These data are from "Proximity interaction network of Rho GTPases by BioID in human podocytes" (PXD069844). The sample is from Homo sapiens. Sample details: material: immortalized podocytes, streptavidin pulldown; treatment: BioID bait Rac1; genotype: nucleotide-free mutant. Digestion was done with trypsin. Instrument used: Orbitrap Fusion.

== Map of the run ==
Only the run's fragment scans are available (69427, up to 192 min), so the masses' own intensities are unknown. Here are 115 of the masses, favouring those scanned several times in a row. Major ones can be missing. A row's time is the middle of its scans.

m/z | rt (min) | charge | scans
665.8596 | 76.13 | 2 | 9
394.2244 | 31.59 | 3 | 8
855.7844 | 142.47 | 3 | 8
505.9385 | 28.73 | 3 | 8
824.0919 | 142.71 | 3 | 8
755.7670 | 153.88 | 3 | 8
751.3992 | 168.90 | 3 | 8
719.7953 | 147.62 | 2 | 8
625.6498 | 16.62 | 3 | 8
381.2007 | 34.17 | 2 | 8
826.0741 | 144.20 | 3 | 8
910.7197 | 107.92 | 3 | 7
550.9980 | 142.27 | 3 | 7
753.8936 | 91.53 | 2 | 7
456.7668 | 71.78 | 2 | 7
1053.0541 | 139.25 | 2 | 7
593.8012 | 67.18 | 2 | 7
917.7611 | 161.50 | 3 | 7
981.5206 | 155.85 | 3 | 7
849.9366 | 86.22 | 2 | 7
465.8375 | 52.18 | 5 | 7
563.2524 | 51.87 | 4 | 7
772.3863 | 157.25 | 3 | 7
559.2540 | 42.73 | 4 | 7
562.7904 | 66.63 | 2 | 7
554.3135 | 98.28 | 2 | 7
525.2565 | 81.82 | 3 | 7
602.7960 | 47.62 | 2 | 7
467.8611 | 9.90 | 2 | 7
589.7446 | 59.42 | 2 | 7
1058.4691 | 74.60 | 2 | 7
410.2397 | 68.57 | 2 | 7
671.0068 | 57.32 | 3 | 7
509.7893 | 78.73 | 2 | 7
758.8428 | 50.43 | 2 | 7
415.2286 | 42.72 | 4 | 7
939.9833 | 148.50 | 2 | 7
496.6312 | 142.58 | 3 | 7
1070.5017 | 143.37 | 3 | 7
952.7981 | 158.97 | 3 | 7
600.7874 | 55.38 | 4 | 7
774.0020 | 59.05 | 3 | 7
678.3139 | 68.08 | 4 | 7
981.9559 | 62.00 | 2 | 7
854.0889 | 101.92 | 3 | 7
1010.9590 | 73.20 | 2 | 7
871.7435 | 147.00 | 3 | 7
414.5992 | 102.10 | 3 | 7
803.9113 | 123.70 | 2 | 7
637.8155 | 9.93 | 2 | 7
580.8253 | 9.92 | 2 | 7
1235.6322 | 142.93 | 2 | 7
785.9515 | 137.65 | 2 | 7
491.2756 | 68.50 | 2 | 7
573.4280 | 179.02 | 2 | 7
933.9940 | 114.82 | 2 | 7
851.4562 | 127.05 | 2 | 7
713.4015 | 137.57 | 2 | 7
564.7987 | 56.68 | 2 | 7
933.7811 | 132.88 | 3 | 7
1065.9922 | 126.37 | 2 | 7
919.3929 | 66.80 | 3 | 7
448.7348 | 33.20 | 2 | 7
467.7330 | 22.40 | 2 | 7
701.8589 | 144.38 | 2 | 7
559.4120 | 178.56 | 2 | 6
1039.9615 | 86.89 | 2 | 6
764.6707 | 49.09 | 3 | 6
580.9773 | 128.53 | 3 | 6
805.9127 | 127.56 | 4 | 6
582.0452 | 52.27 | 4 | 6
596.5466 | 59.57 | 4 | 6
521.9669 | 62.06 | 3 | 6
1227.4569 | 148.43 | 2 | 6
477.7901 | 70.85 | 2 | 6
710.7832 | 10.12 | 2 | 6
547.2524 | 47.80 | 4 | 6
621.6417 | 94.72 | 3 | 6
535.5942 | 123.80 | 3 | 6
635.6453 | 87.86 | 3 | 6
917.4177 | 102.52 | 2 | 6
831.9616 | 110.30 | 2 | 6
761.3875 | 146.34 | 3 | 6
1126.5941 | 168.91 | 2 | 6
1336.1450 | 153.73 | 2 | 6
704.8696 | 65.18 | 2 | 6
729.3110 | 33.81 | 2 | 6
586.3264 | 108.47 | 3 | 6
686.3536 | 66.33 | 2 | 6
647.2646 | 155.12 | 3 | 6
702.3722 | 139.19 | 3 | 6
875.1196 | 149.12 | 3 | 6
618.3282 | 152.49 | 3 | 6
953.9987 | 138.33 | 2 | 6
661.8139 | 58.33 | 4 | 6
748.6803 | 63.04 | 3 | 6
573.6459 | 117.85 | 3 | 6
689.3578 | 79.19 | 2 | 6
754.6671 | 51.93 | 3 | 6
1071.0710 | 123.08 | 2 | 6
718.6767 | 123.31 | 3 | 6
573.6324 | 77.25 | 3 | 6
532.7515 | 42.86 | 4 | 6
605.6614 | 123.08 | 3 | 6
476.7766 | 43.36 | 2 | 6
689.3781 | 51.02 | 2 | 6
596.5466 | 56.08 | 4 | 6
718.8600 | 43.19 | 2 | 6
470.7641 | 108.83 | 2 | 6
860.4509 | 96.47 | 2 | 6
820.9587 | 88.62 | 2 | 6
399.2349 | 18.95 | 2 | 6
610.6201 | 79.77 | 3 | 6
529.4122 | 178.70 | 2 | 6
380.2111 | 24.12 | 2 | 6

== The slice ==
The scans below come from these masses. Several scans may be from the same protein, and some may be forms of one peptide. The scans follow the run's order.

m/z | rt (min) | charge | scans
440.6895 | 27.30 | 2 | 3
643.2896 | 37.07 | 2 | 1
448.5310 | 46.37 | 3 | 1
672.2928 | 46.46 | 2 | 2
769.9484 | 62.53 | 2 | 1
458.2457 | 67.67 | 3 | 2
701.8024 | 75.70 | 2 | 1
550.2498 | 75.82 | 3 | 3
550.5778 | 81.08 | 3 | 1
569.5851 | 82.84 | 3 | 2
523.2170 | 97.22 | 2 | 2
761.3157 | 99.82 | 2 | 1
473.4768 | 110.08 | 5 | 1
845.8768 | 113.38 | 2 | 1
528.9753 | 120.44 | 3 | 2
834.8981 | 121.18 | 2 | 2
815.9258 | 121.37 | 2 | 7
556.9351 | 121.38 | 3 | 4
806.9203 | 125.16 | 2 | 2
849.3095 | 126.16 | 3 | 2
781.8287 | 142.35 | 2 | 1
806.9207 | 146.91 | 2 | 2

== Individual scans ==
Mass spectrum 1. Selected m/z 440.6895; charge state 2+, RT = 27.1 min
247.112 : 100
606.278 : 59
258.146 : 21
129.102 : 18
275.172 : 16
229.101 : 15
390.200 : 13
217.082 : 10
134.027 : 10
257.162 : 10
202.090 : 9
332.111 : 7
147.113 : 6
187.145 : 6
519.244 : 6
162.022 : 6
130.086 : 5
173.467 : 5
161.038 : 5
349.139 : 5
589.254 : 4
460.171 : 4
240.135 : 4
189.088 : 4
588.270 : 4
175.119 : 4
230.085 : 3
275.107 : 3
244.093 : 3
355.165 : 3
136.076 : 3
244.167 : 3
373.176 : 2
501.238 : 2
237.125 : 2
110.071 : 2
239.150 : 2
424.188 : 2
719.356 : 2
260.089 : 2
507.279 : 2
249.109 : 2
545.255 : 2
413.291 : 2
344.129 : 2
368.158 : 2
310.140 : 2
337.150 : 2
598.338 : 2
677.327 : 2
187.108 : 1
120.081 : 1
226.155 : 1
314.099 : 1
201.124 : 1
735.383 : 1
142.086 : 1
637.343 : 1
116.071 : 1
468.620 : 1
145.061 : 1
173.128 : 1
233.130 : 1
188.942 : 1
Peptide matches:
1. C[+58.0055]ISEDQK (0.99)
Protein: Cell growth-regulating nucleolar protein (LYAR, Q9NX58)
Ion assignments: 147.11 -> y1 | 275.17 -> y2 | 390.20 -> y3 | 519.24 -> y4 | 606.28 -> y5 | 719.36 -> y6 | 275.11 -> b2 | 129.10 -> y1-H2O | 130.09 -> y1-NH3 | 257.16 -> y2-H2O | 258.15 -> y2-NH3 | 373.18 -> y3-NH3 | 501.24 -> y4-H2O | 588.27 -> y5-H2O | 589.25 -> y5-NH3 | 344.13 -> b3-H2O | 134.03 -> a1 | 247.11 -> a2 | 173.13 -> internal-IS-CO | 189.09 -> internal-SE-CO | 201.12 -> internal-IS | 217.08 -> internal-SE | 244.09 -> internal-DQ | 314.10 -> internal-SED-H2O | 332.11 -> internal-SED | 460.17 -> internal-SEDQ

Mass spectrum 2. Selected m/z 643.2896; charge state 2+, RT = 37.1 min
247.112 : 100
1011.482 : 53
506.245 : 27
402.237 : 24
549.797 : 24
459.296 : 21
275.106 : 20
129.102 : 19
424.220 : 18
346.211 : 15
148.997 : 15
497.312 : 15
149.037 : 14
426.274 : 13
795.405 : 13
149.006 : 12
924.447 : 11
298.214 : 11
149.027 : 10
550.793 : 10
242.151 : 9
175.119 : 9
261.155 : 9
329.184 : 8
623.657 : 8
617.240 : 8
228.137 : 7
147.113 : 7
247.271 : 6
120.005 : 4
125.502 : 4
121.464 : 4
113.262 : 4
Against scan 1, the neutral mass is about 405.20 Da heavier. The peaks in common include that scan's b2 and y1. Shifted by that mass: that scan's y3 to 795.41 (y7 here), y4 to 924.45 (y8 here), y5 to 1011.48 (y9 here).
Peptide matches:
1. C[+58.0055]ISEDQKYGGK (0.99)
Protein: Cell growth-regulating nucleolar protein (LYAR, Q9NX58)
Ion assignments: 147.11 -> y1 | 261.16 -> y3 | 424.22 -> y4 | 795.41 -> y7 | 924.45 -> y8 | 1011.48 -> y9 | 506.25 -> y9 2+ | 275.11 -> b2 | 129.10 -> y1-H2O | 247.11 -> a2

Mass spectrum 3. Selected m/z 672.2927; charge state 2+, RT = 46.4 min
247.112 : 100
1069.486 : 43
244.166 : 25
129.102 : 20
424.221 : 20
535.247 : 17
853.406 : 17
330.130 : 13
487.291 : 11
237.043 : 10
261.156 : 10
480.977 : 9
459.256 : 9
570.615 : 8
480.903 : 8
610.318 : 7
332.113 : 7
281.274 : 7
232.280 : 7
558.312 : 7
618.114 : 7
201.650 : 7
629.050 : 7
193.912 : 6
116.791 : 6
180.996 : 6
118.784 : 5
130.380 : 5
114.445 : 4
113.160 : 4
Against scan 2, the neutral mass is about 58.01 Da heavier. Shared peaks include scan 2's y3 and y4. Shifted by that mass, divided by the ion's charge: scan 2's y7 to 853.41, y9 to 1069.49, y9 2+ to 535.25.
Peptide matches:
1. C[+58.0055]ISEDQK[+58.0055]YGGK (0.75)
2. something unlisted (0.25)
Protein: Cell growth-regulating nucleolar protein (LYAR, Q9NX58), if the peptide is right
Ion assignments: 261.16 -> y3 | 424.22 -> y4 | 610.32 -> y5 | 853.41 -> y7 | 1069.49 -> y9 | 535.25 -> y9 2+ | 129.10 -> y1-H2O | 247.11 -> a2 | 332.11 -> internal-SED

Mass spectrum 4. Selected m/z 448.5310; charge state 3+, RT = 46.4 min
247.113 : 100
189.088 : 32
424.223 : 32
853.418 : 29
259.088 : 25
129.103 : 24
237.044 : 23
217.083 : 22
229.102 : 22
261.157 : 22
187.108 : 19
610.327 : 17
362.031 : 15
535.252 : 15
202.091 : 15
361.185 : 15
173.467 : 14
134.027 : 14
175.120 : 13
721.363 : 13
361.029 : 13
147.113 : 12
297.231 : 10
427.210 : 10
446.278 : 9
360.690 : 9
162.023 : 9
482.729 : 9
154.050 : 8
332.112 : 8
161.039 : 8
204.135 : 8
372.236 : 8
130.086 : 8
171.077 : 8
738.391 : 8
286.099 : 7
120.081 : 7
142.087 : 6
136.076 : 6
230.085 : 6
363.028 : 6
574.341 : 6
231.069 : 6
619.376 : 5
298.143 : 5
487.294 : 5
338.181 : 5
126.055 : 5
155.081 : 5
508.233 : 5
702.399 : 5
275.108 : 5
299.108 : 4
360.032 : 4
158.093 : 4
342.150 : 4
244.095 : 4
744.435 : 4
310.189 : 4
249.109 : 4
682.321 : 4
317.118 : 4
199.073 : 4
Relative to scan 2, the neutral mass is about 58.01 Da heavier. Recurring here: scan 2's b2, y1, y3 and y4. Shifted by that mass, divided by the ion's charge: that scan's y7 to 853.42, y9 2+ to 535.25.
Peptide matches:
1. C[+58.0055]ISEDQK[+58.0055]YGGK (0.75)
2. something unlisted (0.25)
Protein: Cell growth-regulating nucleolar protein (LYAR, Q9NX58), if the peptide is right
Ion assignments: 147.11 -> y1 | 204.14 -> y2 | 261.16 -> y3 | 424.22 -> y4 | 610.33 -> y5 | 738.39 -> y6 | 853.42 -> y7 | 427.21 -> y7 2+ | 535.25 -> y9 2+ | 275.11 -> b2 | 129.10 -> y1-H2O | 130.09 -> y1-NH3 | 187.11 -> y2-NH3 | 721.36 -> y6-NH3 | 361.19 -> y6-NH3 2+ | 482.73 -> y8-H2O 2+ | 134.03 -> a1 | 247.11 -> a2 | 189.09 -> internal-SE-CO | 199.07 -> internal-SE-H2O | 217.08 -> internal-SE | 244.10 -> internal-DQ | 332.11 -> internal-SED | 136.08 -> imm Y

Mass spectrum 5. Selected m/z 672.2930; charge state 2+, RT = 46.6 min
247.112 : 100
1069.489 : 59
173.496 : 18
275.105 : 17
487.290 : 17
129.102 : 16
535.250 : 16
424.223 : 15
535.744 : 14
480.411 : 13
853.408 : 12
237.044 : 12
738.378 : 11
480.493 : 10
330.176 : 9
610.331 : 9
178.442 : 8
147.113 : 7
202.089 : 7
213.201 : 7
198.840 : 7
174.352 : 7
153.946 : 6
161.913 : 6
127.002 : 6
Against scan 2, this peptide measures about 58.01 Da heavier. The peaks in common include scan 2's b2, y1 and y4. Moved by the same mass, divided by the ion's charge: scan 2's y7 to 853.41, y9 to 1069.49, y9 2+ to 535.25.
Peptide matches:
1. C[+58.0055]ISEDQK[+58.0055]YGGK (0.75)
2. something unlisted (0.25)
Protein: Cell growth-regulating nucleolar protein (LYAR, Q9NX58), if the peptide is right
Ion assignments: 147.11 -> y1 | 424.22 -> y4 | 610.33 -> y5 | 738.38 -> y6 | 853.41 -> y7 | 1069.49 -> y9 | 535.25 -> y9 2+ | 275.11 -> b2 | 129.10 -> y1-H2O | 247.11 -> a2

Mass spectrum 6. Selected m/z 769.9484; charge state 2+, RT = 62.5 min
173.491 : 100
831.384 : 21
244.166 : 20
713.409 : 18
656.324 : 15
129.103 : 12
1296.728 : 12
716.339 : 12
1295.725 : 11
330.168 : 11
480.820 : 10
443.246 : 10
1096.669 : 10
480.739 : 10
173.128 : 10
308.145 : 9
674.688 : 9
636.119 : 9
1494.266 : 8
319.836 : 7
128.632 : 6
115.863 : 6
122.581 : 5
Peptide matches:
1. ISELIK[+58.0055]RPNVSPK (0.35)
2. something unlisted (0.65)
Protein: Cell growth-regulating nucleolar protein (LYAR, Q9NX58), if the peptide is right
Ion assignments: 244.17 -> y2 | 1096.67 -> y9 | 713.41 -> y12 2+ | 330.17 -> b3 | 443.25 -> b4 | 1295.73 -> b11 | 129.10 -> y1-H2O | 173.13 -> a2 | 1296.73 -> b11 isotope

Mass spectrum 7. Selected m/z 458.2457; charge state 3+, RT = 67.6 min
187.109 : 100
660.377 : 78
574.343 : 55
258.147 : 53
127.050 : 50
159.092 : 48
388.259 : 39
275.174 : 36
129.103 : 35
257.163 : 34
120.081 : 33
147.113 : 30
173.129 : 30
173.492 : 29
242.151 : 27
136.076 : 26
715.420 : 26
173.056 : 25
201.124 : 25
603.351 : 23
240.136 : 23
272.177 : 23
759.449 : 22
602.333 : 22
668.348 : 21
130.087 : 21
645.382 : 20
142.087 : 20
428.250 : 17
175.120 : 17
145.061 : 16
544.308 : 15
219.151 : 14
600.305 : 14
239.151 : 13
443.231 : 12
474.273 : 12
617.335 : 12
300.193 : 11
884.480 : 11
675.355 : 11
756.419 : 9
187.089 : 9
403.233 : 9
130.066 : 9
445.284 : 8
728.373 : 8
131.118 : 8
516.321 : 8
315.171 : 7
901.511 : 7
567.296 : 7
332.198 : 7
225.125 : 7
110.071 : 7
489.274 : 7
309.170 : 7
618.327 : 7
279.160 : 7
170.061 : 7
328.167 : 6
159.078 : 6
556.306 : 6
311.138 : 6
Peptide matches:
1. GDIK[+58.0055]QQAWIQK (0.75)
2. something unlisted (0.25)
Protein: Cell growth-regulating nucleolar protein (LYAR, Q9NX58), if the peptide is right
Ion assignments: 147.11 -> y1 | 275.17 -> y2 | 388.26 -> y3 | 574.34 -> y4 | 645.38 -> y5 | 901.51 -> y7 | 544.31 -> y8 2+ | 173.06 -> b2 | 600.31 -> b5 | 728.37 -> b6 | 129.10 -> y1-H2O | 130.09 -> y1-NH3 | 257.16 -> y2-H2O | 279.16 -> y4-NH3 2+ | 756.42 -> y6-NH3 | 884.48 -> y7-NH3 | 145.06 -> a2 | 258.15 -> a3 | 328.17 -> internal-QQA | 443.23 -> internal-K[+58.0055]QQ | 159.09 -> imm W

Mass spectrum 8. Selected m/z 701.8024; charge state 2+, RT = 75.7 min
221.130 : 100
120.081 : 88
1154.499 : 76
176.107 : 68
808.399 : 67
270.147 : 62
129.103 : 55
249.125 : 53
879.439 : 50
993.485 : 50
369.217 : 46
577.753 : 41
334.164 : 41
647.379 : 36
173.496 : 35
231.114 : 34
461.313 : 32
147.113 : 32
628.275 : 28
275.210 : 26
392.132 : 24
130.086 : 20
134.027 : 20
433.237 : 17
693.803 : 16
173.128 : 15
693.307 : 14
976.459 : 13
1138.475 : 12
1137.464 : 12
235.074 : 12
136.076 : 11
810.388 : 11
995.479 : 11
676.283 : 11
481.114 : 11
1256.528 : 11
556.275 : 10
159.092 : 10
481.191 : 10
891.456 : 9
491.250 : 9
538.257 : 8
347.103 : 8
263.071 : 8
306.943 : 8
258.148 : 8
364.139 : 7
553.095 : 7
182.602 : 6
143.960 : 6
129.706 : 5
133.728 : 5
Peptide matches:
1. FTC[+58.0055]NAC[+58.0055]GESVKK (0.99)
Protein: Cell growth-regulating nucleolar protein (LYAR, Q9NX58)
Ion assignments: 147.11 -> y1 | 275.21 -> y2 | 461.31 -> y4 | 647.38 -> y6 | 808.40 -> y7 | 879.44 -> y8 | 993.49 -> y9 | 1154.50 -> y10 | 577.75 -> y10 2+ | 628.28 -> y11 2+ | 249.13 -> b2 | 1256.53 -> b11 | 129.10 -> y1-H2O | 130.09 -> y1-NH3 | 976.46 -> y9-NH3 | 1137.46 -> y10-NH3 | 231.11 -> b2-H2O | 392.13 -> b3-H2O | 221.13 -> a2 | 693.31 -> precursor-NH3 2+ | 263.07 -> internal-TC[+58.0055] | 347.10 -> internal-C[+58.0055]NA | 120.08 -> imm F | 693.80 -> precursor-NH3 2+ isotope | 1138.48 -> y10-NH3 isotope

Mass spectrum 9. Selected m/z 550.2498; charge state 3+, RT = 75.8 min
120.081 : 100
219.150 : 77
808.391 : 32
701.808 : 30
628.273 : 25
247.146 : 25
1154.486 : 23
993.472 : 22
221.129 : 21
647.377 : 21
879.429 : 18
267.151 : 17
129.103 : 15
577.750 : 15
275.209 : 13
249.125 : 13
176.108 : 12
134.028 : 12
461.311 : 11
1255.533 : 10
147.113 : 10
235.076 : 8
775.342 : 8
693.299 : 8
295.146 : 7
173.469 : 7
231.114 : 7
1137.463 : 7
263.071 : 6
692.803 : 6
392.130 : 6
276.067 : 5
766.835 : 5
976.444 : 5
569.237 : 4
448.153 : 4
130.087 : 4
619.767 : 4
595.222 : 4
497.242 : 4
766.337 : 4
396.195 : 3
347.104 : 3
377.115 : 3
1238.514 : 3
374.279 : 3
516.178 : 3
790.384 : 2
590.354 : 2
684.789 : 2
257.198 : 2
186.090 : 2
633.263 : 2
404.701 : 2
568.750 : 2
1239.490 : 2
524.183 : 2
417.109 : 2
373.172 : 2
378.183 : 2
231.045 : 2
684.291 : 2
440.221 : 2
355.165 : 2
Relative to scan 8, this peptide measures about 246.14 Da heavier. Recurring here: scan 8's y4, y6, y7, y8, y9, y10, y10 2+ and y11 2+.
Peptide matches:
1. VFFTC[+58.0055]NAC[+58.0055]GESVKK (0.99)
Protein: Cell growth-regulating nucleolar protein (LYAR, Q9NX58)
Ion assignments: 147.11 -> y1 | 275.21 -> y2 | 374.28 -> y3 | 461.31 -> y4 | 590.35 -> y5 | 647.38 -> y6 | 808.39 -> y7 | 404.70 -> y7 2+ | 879.43 -> y8 | 440.22 -> y8 2+ | 993.47 -> y9 | 497.24 -> y9 2+ | 1154.49 -> y10 | 577.75 -> y10 2+ | 1255.53 -> y11 | 628.27 -> y11 2+ | 701.81 -> y12 2+ | 775.34 -> y13 2+ | 247.15 -> b2 | 129.10 -> y1-H2O | 130.09 -> y1-NH3 | 257.20 -> y2-H2O | 790.38 -> y7-H2O | 976.44 -> y9-NH3 | 1137.46 -> y10-NH3 | 569.24 -> y10-NH3 2+ | 1238.51 -> y11-NH3 | 692.80 -> y12-H2O 2+ | 693.30 -> y12-NH3 2+ | 766.34 -> y13-H2O 2+ | 766.84 -> y13-NH3 2+ | 219.15 -> a2 | 186.09 -> internal-NA | 221.13 -> internal-FT-CO | 231.11 -> internal-FT-H2O | 235.08 -> internal-TC[+58.0055]-CO | 249.13 -> internal-FT | 263.07 -> internal-TC[+58.0055] | 267.15 -> internal-FF-CO | 276.07 -> internal-C[+58.0055]N | 295.15 -> internal-FF | 347.10 -> internal-C[+58.0055]NA | 373.17 -> internal-GESV | 377.12 -> internal-TC[+58.0055]N | 378.18 -> internal-FFT-H2O | 396.20 -> internal-FFT | 448.15 -> internal-TC[+58.0055]NA | 524.18 -> internal-FTC[+58.0055]N | 120.08 -> imm F

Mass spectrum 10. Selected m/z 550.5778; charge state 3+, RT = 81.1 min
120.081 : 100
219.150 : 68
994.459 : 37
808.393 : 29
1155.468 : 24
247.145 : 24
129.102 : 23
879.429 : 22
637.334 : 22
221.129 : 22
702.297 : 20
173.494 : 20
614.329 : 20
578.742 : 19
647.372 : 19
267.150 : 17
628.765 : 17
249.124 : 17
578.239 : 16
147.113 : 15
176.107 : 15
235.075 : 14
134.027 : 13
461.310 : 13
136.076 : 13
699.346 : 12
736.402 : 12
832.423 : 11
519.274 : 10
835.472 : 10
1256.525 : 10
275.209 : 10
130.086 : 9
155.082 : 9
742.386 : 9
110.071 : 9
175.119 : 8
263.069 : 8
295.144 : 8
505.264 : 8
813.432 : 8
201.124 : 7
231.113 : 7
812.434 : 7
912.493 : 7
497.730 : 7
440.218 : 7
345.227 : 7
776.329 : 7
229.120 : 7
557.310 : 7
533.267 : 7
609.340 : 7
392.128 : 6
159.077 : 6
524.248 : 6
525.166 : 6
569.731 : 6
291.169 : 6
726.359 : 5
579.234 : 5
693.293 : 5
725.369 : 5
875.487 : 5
Against scan 9, this peptide measures about 0.98 Da heavier. Shared peaks include that scan's b2, y1, y2, y4, y6, y7, y8 and y8 2+. Shifted by that mass, divided by the ion's charge: that scan's y9 to 994.46, y9 2+ to 497.73, y10 to 1155.47, y10 2+ to 578.24, y11 to 1256.53.
Peptide matches:
1. VFFTC[+58.0055]N[+0.9840]AC[+58.0055]GESVKK (0.99)
Protein: Cell growth-regulating nucleolar protein (LYAR, Q9NX58)
Ion assignments: 147.11 -> y1 | 275.21 -> y2 | 461.31 -> y4 | 647.37 -> y6 | 808.39 -> y7 | 879.43 -> y8 | 440.22 -> y8 2+ | 994.46 -> y9 | 497.73 -> y9 2+ | 1155.47 -> y10 | 578.24 -> y10 2+ | 1256.53 -> y11 | 628.77 -> y11 2+ | 702.30 -> y12 2+ | 247.15 -> b2 | 129.10 -> y1-H2O | 130.09 -> y1-NH3 | 569.73 -> y10-NH3 2+ | 693.29 -> y12-H2O 2+ | 219.15 -> a2 | 221.13 -> internal-FT-CO | 231.11 -> internal-FT-H2O | 235.08 -> internal-TC[+58.0055]-CO | 249.12 -> internal-FT | 263.07 -> internal-TC[+58.0055] | 267.15 -> internal-FF-CO | 295.14 -> internal-FF | 525.17 -> internal-FTC[+58.0055]N[+0.9840] | 120.08 -> imm F | 578.74 -> y10 2+ isotope

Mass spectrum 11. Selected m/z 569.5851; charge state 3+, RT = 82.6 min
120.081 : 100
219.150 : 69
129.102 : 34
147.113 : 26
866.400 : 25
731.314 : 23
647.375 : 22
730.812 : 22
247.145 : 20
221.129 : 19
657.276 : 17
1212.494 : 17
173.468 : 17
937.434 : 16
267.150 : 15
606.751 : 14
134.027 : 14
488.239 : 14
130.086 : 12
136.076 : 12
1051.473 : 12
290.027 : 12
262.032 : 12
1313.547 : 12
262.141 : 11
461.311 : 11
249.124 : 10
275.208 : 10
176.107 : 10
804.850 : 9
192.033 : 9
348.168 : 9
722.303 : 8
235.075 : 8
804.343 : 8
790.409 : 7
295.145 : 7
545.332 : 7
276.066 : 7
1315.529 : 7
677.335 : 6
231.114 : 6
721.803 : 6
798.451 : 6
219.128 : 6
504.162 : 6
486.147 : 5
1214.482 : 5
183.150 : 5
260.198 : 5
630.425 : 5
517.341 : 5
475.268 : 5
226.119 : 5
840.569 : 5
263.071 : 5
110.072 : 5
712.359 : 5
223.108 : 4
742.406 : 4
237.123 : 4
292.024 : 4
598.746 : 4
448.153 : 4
Peptide matches: no peptide assigned

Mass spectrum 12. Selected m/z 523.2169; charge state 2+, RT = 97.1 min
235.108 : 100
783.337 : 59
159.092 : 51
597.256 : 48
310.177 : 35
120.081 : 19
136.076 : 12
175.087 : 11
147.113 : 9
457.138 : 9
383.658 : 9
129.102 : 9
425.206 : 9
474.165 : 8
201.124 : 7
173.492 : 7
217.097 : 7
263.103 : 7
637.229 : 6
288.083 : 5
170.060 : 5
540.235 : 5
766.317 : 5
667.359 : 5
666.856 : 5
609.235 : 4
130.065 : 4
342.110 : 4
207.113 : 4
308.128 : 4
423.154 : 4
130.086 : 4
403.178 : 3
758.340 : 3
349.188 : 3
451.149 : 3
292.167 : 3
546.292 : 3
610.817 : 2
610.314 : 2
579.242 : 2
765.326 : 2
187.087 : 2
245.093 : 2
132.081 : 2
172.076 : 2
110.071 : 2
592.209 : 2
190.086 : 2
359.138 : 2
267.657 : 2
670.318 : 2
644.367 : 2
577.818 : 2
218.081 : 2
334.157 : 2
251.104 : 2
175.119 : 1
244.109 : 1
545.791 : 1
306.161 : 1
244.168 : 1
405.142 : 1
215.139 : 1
Peptide matches:
1. DFWGDDYK (0.99)
Protein: Cell growth-regulating nucleolar protein (LYAR, Q9NX58)
Ion assignments: 147.11 -> y1 | 310.18 -> y2 | 425.21 -> y3 | 540.24 -> y4 | 597.26 -> y5 | 783.34 -> y6 | 263.10 -> b2 | 129.10 -> y1-H2O | 130.09 -> y1-NH3 | 292.17 -> y2-H2O | 579.24 -> y5-H2O | 765.33 -> y6-H2O | 766.32 -> y6-NH3 | 383.66 -> y6-NH3 2+ | 245.09 -> b2-H2O | 235.11 -> a2 | 244.11 -> internal-WG | 288.08 -> internal-GDD | 306.16 -> internal-FW-CO | 334.16 -> internal-FW | 359.14 -> internal-WGD | 451.15 -> internal-GDDY | 474.17 -> internal-WGDD | 120.08 -> imm F | 136.08 -> imm Y | 159.09 -> imm W

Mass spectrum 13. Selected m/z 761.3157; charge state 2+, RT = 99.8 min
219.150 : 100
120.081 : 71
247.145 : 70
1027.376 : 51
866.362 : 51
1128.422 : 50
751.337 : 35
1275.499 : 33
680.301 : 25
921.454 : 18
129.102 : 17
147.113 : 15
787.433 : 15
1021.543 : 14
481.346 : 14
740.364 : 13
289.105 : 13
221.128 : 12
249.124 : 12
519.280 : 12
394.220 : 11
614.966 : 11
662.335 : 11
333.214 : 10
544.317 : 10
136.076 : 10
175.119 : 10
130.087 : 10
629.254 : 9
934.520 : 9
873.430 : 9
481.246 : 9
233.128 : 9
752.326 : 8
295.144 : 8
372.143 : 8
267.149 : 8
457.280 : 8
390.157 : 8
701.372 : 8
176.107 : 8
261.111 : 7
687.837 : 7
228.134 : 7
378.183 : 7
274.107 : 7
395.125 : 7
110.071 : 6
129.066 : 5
Against scan 10, the neutral mass is about 128.09 Da lighter. Recurring here: scan 10's b2 and y1. Moved by the same mass: that scan's y4 to 333.21 (y3 here), y6 to 519.28 (y5 here), y7 to 680.30 (y6 here), y8 to 751.34 (y7 here), y9 to 866.36 (y8 here).
Peptide matches:
1. VFFTC[+58.0055]N[+0.9840]AC[+58.0055]GESVK (0.99)
Protein: Cell growth-regulating nucleolar protein (LYAR, Q9NX58)
Ion assignments: 147.11 -> y1 | 333.21 -> y3 | 519.28 -> y5 | 680.30 -> y6 | 751.34 -> y7 | 866.36 -> y8 | 1027.38 -> y9 | 1128.42 -> y10 | 1275.50 -> y11 | 247.15 -> b2 | 394.22 -> b3 | 129.10 -> y1-H2O | 130.09 -> y1-NH3 | 629.25 -> y11-H2O 2+ | 219.15 -> a2 | 752.33 -> precursor-H2O 2+ | 221.13 -> internal-FT-CO | 249.12 -> internal-FT | 267.15 -> internal-FF-CO | 274.11 -> internal-GES | 295.14 -> internal-FF | 120.08 -> imm F

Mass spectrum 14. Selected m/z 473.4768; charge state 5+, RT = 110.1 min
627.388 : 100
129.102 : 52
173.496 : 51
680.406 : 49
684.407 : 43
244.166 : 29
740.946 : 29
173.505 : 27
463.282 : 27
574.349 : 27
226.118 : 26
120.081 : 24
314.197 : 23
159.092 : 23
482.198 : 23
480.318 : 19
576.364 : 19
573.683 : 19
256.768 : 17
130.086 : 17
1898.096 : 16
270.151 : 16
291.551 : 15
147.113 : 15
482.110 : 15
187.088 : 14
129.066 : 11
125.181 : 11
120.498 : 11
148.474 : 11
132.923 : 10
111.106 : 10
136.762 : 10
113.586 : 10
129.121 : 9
Peptide matches:
1. QQAWIQKISELIKRPNVSPK (0.90)
Protein: Cell growth-regulating nucleolar protein (LYAR, Q9NX58)
Ion assignments: 147.11 -> y1 | 244.17 -> y2 | 463.28 -> y8 2+ | 576.36 -> y10 2+ | 684.41 -> y12 2+ | 740.95 -> y13 2+ | 129.10 -> y1-H2O | 130.09 -> y1-NH3 | 159.09 -> imm W

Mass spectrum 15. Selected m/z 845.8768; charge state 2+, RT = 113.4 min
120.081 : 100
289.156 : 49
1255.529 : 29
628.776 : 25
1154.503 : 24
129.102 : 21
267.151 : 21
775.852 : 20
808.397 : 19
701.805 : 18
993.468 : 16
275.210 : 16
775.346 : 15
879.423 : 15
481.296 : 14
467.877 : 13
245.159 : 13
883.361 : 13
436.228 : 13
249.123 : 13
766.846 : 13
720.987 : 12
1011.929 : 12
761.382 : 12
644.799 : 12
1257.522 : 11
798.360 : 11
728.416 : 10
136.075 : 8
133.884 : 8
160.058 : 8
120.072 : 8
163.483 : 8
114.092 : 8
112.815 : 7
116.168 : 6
Against scan 9, the neutral mass is about 42.01 Da heavier. Shared peaks include scan 9's y2, y7, y8, y9, y10, y11, y12 2+ and y13 2+. Shifted by that mass: that scan's b2 to 289.16.
Peptide matches:
1. [+42.0106]-VFFTC[+58.0055]NAC[+58.0055]GESVKK (0.99)
Protein: Cell growth-regulating nucleolar protein (LYAR, Q9NX58)
Ion assignments: 275.21 -> y2 | 808.40 -> y7 | 879.42 -> y8 | 993.47 -> y9 | 1154.50 -> y10 | 1255.53 -> y11 | 701.81 -> y12 2+ | 775.35 -> y13 2+ | 289.16 -> b2 | 436.23 -> b3 | 883.36 -> b7 | 129.10 -> y1-H2O | 114.09 -> a1 | 249.12 -> internal-FT | 120.08 -> imm F | 775.85 -> y13 2+ isotope

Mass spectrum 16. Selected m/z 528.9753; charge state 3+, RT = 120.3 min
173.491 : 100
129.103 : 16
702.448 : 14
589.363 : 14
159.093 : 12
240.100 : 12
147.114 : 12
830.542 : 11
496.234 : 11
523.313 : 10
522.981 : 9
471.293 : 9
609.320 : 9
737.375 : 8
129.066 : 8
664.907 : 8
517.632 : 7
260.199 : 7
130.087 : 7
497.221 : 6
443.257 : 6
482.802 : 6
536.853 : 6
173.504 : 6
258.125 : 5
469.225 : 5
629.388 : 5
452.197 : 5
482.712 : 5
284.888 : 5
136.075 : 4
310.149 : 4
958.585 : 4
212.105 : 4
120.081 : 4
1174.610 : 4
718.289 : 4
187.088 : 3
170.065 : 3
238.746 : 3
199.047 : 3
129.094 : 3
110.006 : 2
Peptide matches:
1. QQAWIQKISELIK (0.99)
Protein: Cell growth-regulating nucleolar protein (LYAR, Q9NX58)
Ion assignments: 147.11 -> y1 | 260.20 -> y2 | 589.36 -> y5 | 702.45 -> y6 | 830.54 -> y7 | 629.39 -> y10 2+ | 664.91 -> y11 2+ | 129.10 -> y1-H2O | 130.09 -> y1-NH3 | 471.29 -> y8-NH3 2+ | 240.10 -> b2-NH3 | 496.23 -> b4-H2O | 497.22 -> b4-NH3 | 609.32 -> b5-H2O | 737.38 -> b6-H2O | 522.98 -> precursor-H2O 3+ | 258.13 -> internal-AW | 443.26 -> internal-ISEL | 159.09 -> imm W | 523.31 -> precursor-H2O 3+ isotope

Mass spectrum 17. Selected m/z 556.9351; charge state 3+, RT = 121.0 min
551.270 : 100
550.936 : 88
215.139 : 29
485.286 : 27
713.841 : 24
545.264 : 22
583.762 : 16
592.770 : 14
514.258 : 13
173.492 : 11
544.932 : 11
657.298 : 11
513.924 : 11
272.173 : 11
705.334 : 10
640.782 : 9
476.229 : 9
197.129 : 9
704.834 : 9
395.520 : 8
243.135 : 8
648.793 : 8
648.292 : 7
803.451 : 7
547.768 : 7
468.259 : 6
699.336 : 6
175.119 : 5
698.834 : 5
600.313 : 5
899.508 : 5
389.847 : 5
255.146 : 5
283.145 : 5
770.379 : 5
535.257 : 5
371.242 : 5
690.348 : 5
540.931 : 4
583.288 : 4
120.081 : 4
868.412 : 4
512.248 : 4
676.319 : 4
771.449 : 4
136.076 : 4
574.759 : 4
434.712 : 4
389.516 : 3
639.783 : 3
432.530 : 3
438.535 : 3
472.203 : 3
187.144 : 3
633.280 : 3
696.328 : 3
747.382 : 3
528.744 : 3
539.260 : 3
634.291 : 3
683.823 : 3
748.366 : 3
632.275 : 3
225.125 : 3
Peptide matches: no confident match

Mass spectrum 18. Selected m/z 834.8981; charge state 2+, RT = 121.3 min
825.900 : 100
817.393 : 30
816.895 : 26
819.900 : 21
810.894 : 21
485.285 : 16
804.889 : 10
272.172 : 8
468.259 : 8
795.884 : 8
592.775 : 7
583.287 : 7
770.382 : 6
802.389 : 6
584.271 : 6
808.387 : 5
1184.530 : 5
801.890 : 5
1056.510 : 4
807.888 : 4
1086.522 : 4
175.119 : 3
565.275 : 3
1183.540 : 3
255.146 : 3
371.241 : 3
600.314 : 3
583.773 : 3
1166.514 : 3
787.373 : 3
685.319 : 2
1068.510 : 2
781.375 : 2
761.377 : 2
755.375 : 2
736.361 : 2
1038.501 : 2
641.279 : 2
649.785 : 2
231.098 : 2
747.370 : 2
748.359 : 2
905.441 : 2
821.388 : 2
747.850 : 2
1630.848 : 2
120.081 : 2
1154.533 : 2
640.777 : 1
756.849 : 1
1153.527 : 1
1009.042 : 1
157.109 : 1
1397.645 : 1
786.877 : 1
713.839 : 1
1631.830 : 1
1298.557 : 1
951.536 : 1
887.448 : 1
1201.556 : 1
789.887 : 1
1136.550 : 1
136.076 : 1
Peptide matches:
1. ELLEQISAFDNVPR + a calcium ion in place of two protons (+37.947 Da) (site open) (0.90)
Protein: Cell growth-regulating nucleolar protein (LYAR, Q9NX58)
Ion assignments: 175.12 -> y1 | 272.17 -> y2 | 371.24 -> y3 | 485.29 -> y4 | 600.31 -> y5 | 747.37 -> y6 | 905.44 -> y8 | 713.84 -> y12 2+ | 770.38 -> y13 2+ | 1184.53 -> b10 | 1298.56 -> b11 | 1397.65 -> b12 | 157.11 -> y1-H2O | 255.15 -> y2-NH3 | 468.26 -> y4-NH3 | 583.29 -> y5-NH3 | 887.45 -> y8-H2O | 565.28 -> y10-NH3 2+ | 761.38 -> y13-H2O 2+ | 1166.51 -> b10-H2O | 825.90 -> precursor-H2O 2+ | 120.08 -> imm F

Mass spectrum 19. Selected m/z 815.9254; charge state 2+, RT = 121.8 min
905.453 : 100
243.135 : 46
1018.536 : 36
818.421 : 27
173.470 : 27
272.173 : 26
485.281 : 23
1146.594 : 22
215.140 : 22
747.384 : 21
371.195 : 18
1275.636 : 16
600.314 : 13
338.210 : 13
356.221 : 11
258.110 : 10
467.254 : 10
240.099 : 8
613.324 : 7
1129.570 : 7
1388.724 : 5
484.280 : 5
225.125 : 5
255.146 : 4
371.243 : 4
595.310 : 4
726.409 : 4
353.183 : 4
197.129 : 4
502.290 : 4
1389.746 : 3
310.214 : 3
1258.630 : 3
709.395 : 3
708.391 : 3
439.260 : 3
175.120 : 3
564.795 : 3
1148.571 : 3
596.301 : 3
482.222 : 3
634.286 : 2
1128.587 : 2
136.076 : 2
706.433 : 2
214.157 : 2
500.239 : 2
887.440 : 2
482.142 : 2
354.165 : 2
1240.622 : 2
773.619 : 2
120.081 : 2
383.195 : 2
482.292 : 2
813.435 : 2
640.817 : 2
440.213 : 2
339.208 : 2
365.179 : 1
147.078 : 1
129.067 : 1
Compared with scan 18, this peptide measures about 37.95 Da lighter. Shared peaks include scan 18's y1, y2, y3, y4, y5, y6 and y8.
Peptide matches:
1. ELLEQISAFDNVPR (0.99)
Protein: Cell growth-regulating nucleolar protein (LYAR, Q9NX58)
Ion assignments: 175.12 -> y1 | 272.17 -> y2 | 371.24 -> y3 | 485.28 -> y4 | 600.31 -> y5 | 747.38 -> y6 | 818.42 -> y7 | 905.45 -> y8 | 1018.54 -> y9 | 1146.59 -> y10 | 1275.64 -> y11 | 1388.72 -> y12 | 243.14 -> b2 | 356.22 -> b3 | 613.32 -> b5 | 726.41 -> b6 | 813.44 -> b7 | 255.15 -> y2-NH3 | 887.44 -> y8-H2O | 1128.59 -> y10-H2O | 1129.57 -> y10-NH3 | 564.80 -> y10-H2O 2+ | 225.13 -> b2-H2O | 338.21 -> b3-H2O | 467.25 -> b4-H2O | 595.31 -> b5-H2O | 596.30 -> b5-NH3 | 708.39 -> b6-H2O | 215.14 -> a2 | 197.13 -> internal-VP | 240.10 -> internal-EQ-H2O | 258.11 -> internal-EQ | 353.18 -> internal-LEQ-H2O | 371.20 -> internal-LEQ | 484.28 -> internal-LLEQ | 120.08 -> imm F

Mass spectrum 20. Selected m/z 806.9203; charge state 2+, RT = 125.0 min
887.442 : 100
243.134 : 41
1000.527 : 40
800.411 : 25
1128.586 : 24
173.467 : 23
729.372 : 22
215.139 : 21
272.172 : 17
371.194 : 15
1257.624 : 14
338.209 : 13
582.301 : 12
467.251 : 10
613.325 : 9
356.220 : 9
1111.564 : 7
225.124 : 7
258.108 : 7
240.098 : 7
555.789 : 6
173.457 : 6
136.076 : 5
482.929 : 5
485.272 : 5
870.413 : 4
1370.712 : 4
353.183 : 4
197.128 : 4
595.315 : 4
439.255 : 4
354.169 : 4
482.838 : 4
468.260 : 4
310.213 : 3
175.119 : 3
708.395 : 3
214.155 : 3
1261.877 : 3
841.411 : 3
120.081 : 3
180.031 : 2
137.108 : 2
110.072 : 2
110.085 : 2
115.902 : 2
Relative to scan 19, the neutral mass is about 18.01 Da lighter. The peaks in common include scan 19's b2, b3, b5, y1 and y2. Moved by the same mass: scan 19's y5 to 582.30, y6 to 729.37, y7 to 800.41, y8 to 887.44, y9 to 1000.53.
Peptide matches:
1. ELLEQISAFD[-18.0106]NVPR (0.90)
Protein: Cell growth-regulating nucleolar protein (LYAR, Q9NX58)
Ion assignments: 175.12 -> y1 | 272.17 -> y2 | 582.30 -> y5 | 729.37 -> y6 | 800.41 -> y7 | 887.44 -> y8 | 1000.53 -> y9 | 1128.59 -> y10 | 1257.62 -> y11 | 1370.71 -> y12 | 243.13 -> b2 | 356.22 -> b3 | 613.33 -> b5 | 468.26 -> y4-NH3 | 870.41 -> y8-NH3 | 1111.56 -> y10-NH3 | 555.79 -> y10-H2O 2+ | 225.12 -> b2-H2O | 338.21 -> b3-H2O | 467.25 -> b4-H2O | 595.32 -> b5-H2O | 708.40 -> b6-H2O | 215.14 -> a2 | 197.13 -> internal-VP | 240.10 -> internal-EQ-H2O | 258.11 -> internal-EQ | 353.18 -> internal-LEQ-H2O | 371.19 -> internal-LEQ | 120.08 -> imm F

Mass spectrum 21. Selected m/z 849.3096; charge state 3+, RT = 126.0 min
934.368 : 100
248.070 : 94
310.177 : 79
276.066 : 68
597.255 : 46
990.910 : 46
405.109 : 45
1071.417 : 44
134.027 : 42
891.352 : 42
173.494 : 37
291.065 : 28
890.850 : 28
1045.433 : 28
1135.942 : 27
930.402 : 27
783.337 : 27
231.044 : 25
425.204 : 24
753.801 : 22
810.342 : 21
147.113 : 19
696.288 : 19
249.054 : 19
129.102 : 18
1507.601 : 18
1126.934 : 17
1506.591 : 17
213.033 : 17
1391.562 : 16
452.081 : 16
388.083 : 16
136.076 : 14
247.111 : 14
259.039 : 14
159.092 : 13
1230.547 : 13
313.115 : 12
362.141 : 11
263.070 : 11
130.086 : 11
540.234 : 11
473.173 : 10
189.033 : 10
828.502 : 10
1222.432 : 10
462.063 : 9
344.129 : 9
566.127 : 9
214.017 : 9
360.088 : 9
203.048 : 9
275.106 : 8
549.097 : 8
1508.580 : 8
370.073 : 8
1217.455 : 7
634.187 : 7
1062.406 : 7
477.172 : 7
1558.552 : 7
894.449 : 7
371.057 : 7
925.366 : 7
Relative to scan 12, the neutral mass is about 1500.49 Da heavier. Shared peaks include scan 12's y1, y2, y3, y4, y5 and y6.
Peptide matches:
1. NC[+58.0055]EC[+58.0055]LSC[+58.0055]IDC[+58.0055]GKDFWGDDYK (0.99)
Protein: Cell growth-regulating nucleolar protein (LYAR, Q9NX58)
Ion assignments: 147.11 -> y1 | 310.18 -> y2 | 425.20 -> y3 | 540.23 -> y4 | 597.26 -> y5 | 783.34 -> y6 | 930.40 -> y7 | 1045.43 -> y8 | 1230.55 -> y10 | 1391.56 -> y11 | 696.29 -> y11 2+ | 1506.59 -> y12 | 753.80 -> y12 2+ | 810.34 -> y13 2+ | 890.85 -> y14 2+ | 934.37 -> y15 2+ | 990.91 -> y16 2+ | 1071.42 -> y17 2+ | 1135.94 -> y18 2+ | 276.07 -> b2 | 405.11 -> b3 | 566.13 -> b4 | 129.10 -> y1-H2O | 130.09 -> y1-NH3 | 925.37 -> y15-H2O 2+ | 1062.41 -> y17-H2O 2+ | 1126.93 -> y18-H2O 2+ | 259.04 -> b2-NH3 | 388.08 -> b3-NH3 | 549.10 -> b4-NH3 | 248.07 -> a2 | 231.04 -> internal-SC[+58.0055]-H2O | 247.11 -> internal-C[+58.0055]L-CO | 249.05 -> internal-SC[+58.0055] | 263.07 -> internal-C[+58.0055]E-CO | 275.11 -> internal-C[+58.0055]L | 291.07 -> internal-C[+58.0055]E | 344.13 -> internal-C[+58.0055]LS-H2O | 362.14 -> internal-C[+58.0055]LS | 452.08 -> internal-C[+58.0055]EC[+58.0055] | 136.08 -> imm Y | 159.09 -> imm W | 891.35 -> y14 2+ isotope | 1507.60 -> y12 isotope

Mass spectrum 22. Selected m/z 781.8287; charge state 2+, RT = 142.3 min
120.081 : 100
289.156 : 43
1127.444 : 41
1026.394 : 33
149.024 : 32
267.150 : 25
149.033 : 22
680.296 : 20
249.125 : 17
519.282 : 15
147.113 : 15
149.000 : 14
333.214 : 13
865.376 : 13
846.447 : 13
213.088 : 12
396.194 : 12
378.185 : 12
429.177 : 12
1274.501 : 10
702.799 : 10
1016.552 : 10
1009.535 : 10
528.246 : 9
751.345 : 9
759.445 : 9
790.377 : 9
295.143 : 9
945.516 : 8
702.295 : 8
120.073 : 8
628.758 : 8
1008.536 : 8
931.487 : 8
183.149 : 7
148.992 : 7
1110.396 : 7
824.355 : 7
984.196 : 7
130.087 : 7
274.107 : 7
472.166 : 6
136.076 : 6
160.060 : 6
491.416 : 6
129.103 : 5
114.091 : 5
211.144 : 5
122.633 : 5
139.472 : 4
Relative to scan 15, the neutral mass is about 128.10 Da lighter. Recurring here: scan 15's b2. Moved by the same mass: that scan's y2 to 147.11 (y1 here), y7 to 680.30 (y6 here), y9 to 865.38 (y8 here), y10 to 1026.39 (y9 here), y11 to 1127.44 (y10 here).
Peptide matches:
1. [+42.0106]-VFFTC[+58.0055]NAC[+58.0055]GESVK (0.99)
Protein: Cell growth-regulating nucleolar protein (LYAR, Q9NX58)
Ion assignments: 147.11 -> y1 | 333.21 -> y3 | 519.28 -> y5 | 680.30 -> y6 | 865.38 -> y8 | 1026.39 -> y9 | 1127.44 -> y10 | 1274.50 -> y11 | 289.16 -> b2 | 129.10 -> y1-H2O | 130.09 -> y1-NH3 | 1110.40 -> y10-NH3 | 628.76 -> y11-H2O 2+ | 702.30 -> y12-H2O 2+ | 114.09 -> a1 | 249.13 -> internal-FT | 267.15 -> internal-FF-CO | 274.11 -> internal-GES | 295.14 -> internal-FF | 378.19 -> internal-FFT-H2O | 396.19 -> internal-FFT | 120.08 -> imm F | 702.80 -> y12-H2O 2+ isotope

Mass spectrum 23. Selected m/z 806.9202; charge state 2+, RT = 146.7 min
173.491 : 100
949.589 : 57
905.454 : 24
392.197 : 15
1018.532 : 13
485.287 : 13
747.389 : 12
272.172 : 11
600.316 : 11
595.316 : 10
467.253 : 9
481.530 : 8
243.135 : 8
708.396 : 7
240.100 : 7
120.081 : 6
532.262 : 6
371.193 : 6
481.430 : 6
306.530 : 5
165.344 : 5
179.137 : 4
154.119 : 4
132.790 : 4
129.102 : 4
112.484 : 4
Compared with scan 19, the neutral mass is about 18.01 Da lighter. The peaks in common include scan 19's b2, y2, y4, y5, y6, y8 and y9. Moved by the same mass: scan 19's b5 to 595.32, b6 to 708.40.
Peptide matches:
1. ELLE[-18.0106]QISAFDNVPR (0.80)
2. E[-18.0106]LLEQISAFDNVPR (0.05)
3. something unlisted (0.15)
The peaks do not settle the modification site.
Protein: Cell growth-regulating nucleolar protein (LYAR, Q9NX58)
Ion assignments, assuming the first: 272.17 -> y2 | 485.29 -> y4 | 600.32 -> y5 | 747.39 -> y6 | 905.45 -> y8 | 1018.53 -> y9 | 243.14 -> b2 | 467.25 -> b4 | 595.32 -> b5 | 708.40 -> b6 | 120.08 -> imm F

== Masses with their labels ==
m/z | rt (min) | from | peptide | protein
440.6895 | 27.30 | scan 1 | C[+58.0055]ISEDQK | LYAR
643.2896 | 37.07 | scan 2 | C[+58.0055]ISEDQKYGGK | LYAR
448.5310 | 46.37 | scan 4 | C[+58.0055]ISEDQK[+58.0055]YGGK (uncertain) | LYAR, if the peptide is right
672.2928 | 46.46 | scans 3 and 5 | C[+58.0055]ISEDQK[+58.0055]YGGK (uncertain) | LYAR, if the peptide is right
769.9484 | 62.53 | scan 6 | ISELIK[+58.0055]RPNVSPK (only a guess) | LYAR, if the peptide is right
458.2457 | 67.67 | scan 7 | GDIK[+58.0055]QQAWIQK (uncertain) | LYAR, if the peptide is right
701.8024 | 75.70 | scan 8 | FTC[+58.0055]NAC[+58.0055]GESVKK | LYAR
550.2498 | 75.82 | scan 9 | VFFTC[+58.0055]NAC[+58.0055]GESVKK | LYAR
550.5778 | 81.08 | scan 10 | VFFTC[+58.0055]N[+0.9840]AC[+58.0055]GESVKK | LYAR
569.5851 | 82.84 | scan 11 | unlabelled | -
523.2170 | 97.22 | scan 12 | DFWGDDYK | LYAR
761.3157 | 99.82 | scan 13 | VFFTC[+58.0055]N[+0.9840]AC[+58.0055]GESVK | LYAR
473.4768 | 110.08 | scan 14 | QQAWIQKISELIKRPNVSPK | LYAR
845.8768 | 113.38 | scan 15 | [+42.0106]-VFFTC[+58.0055]NAC[+58.0055]GESVKK | LYAR
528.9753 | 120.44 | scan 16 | QQAWIQKISELIK | LYAR
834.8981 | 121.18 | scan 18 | ELLEQISAFDNVPR plus a calcium ion in place of two protons (+37.947 Da), site not determined | LYAR
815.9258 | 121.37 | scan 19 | ELLEQISAFDNVPR | LYAR
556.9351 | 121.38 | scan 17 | unlabelled | -
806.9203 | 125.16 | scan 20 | ELLEQISAFD[-18.0106]NVPR | LYAR
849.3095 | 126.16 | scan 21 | NC[+58.0055]EC[+58.0055]LSC[+58.0055]IDC[+58.0055]GKDFWGDDYK | LYAR
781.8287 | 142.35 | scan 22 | [+42.0106]-VFFTC[+58.0055]NAC[+58.0055]GESVK | LYAR
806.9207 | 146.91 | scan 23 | ELLE[-18.0106]QISAFDNVPR (site uncertain) | LYAR

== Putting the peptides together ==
- Scans 1, 2, 8, 9, 10, 12, 13, 14, 15, 16, 18, 19, 20, 21, 22 and 23: 10 peptides of Cell growth-regulating nucleolar protein (LYAR, Q9NX58). These scans cover residues 2-15, 27-46, 51-61, 74-93 and 96-109 of its 379 residues. Scans 3, 4, 5, 6 and 7 may belong here too.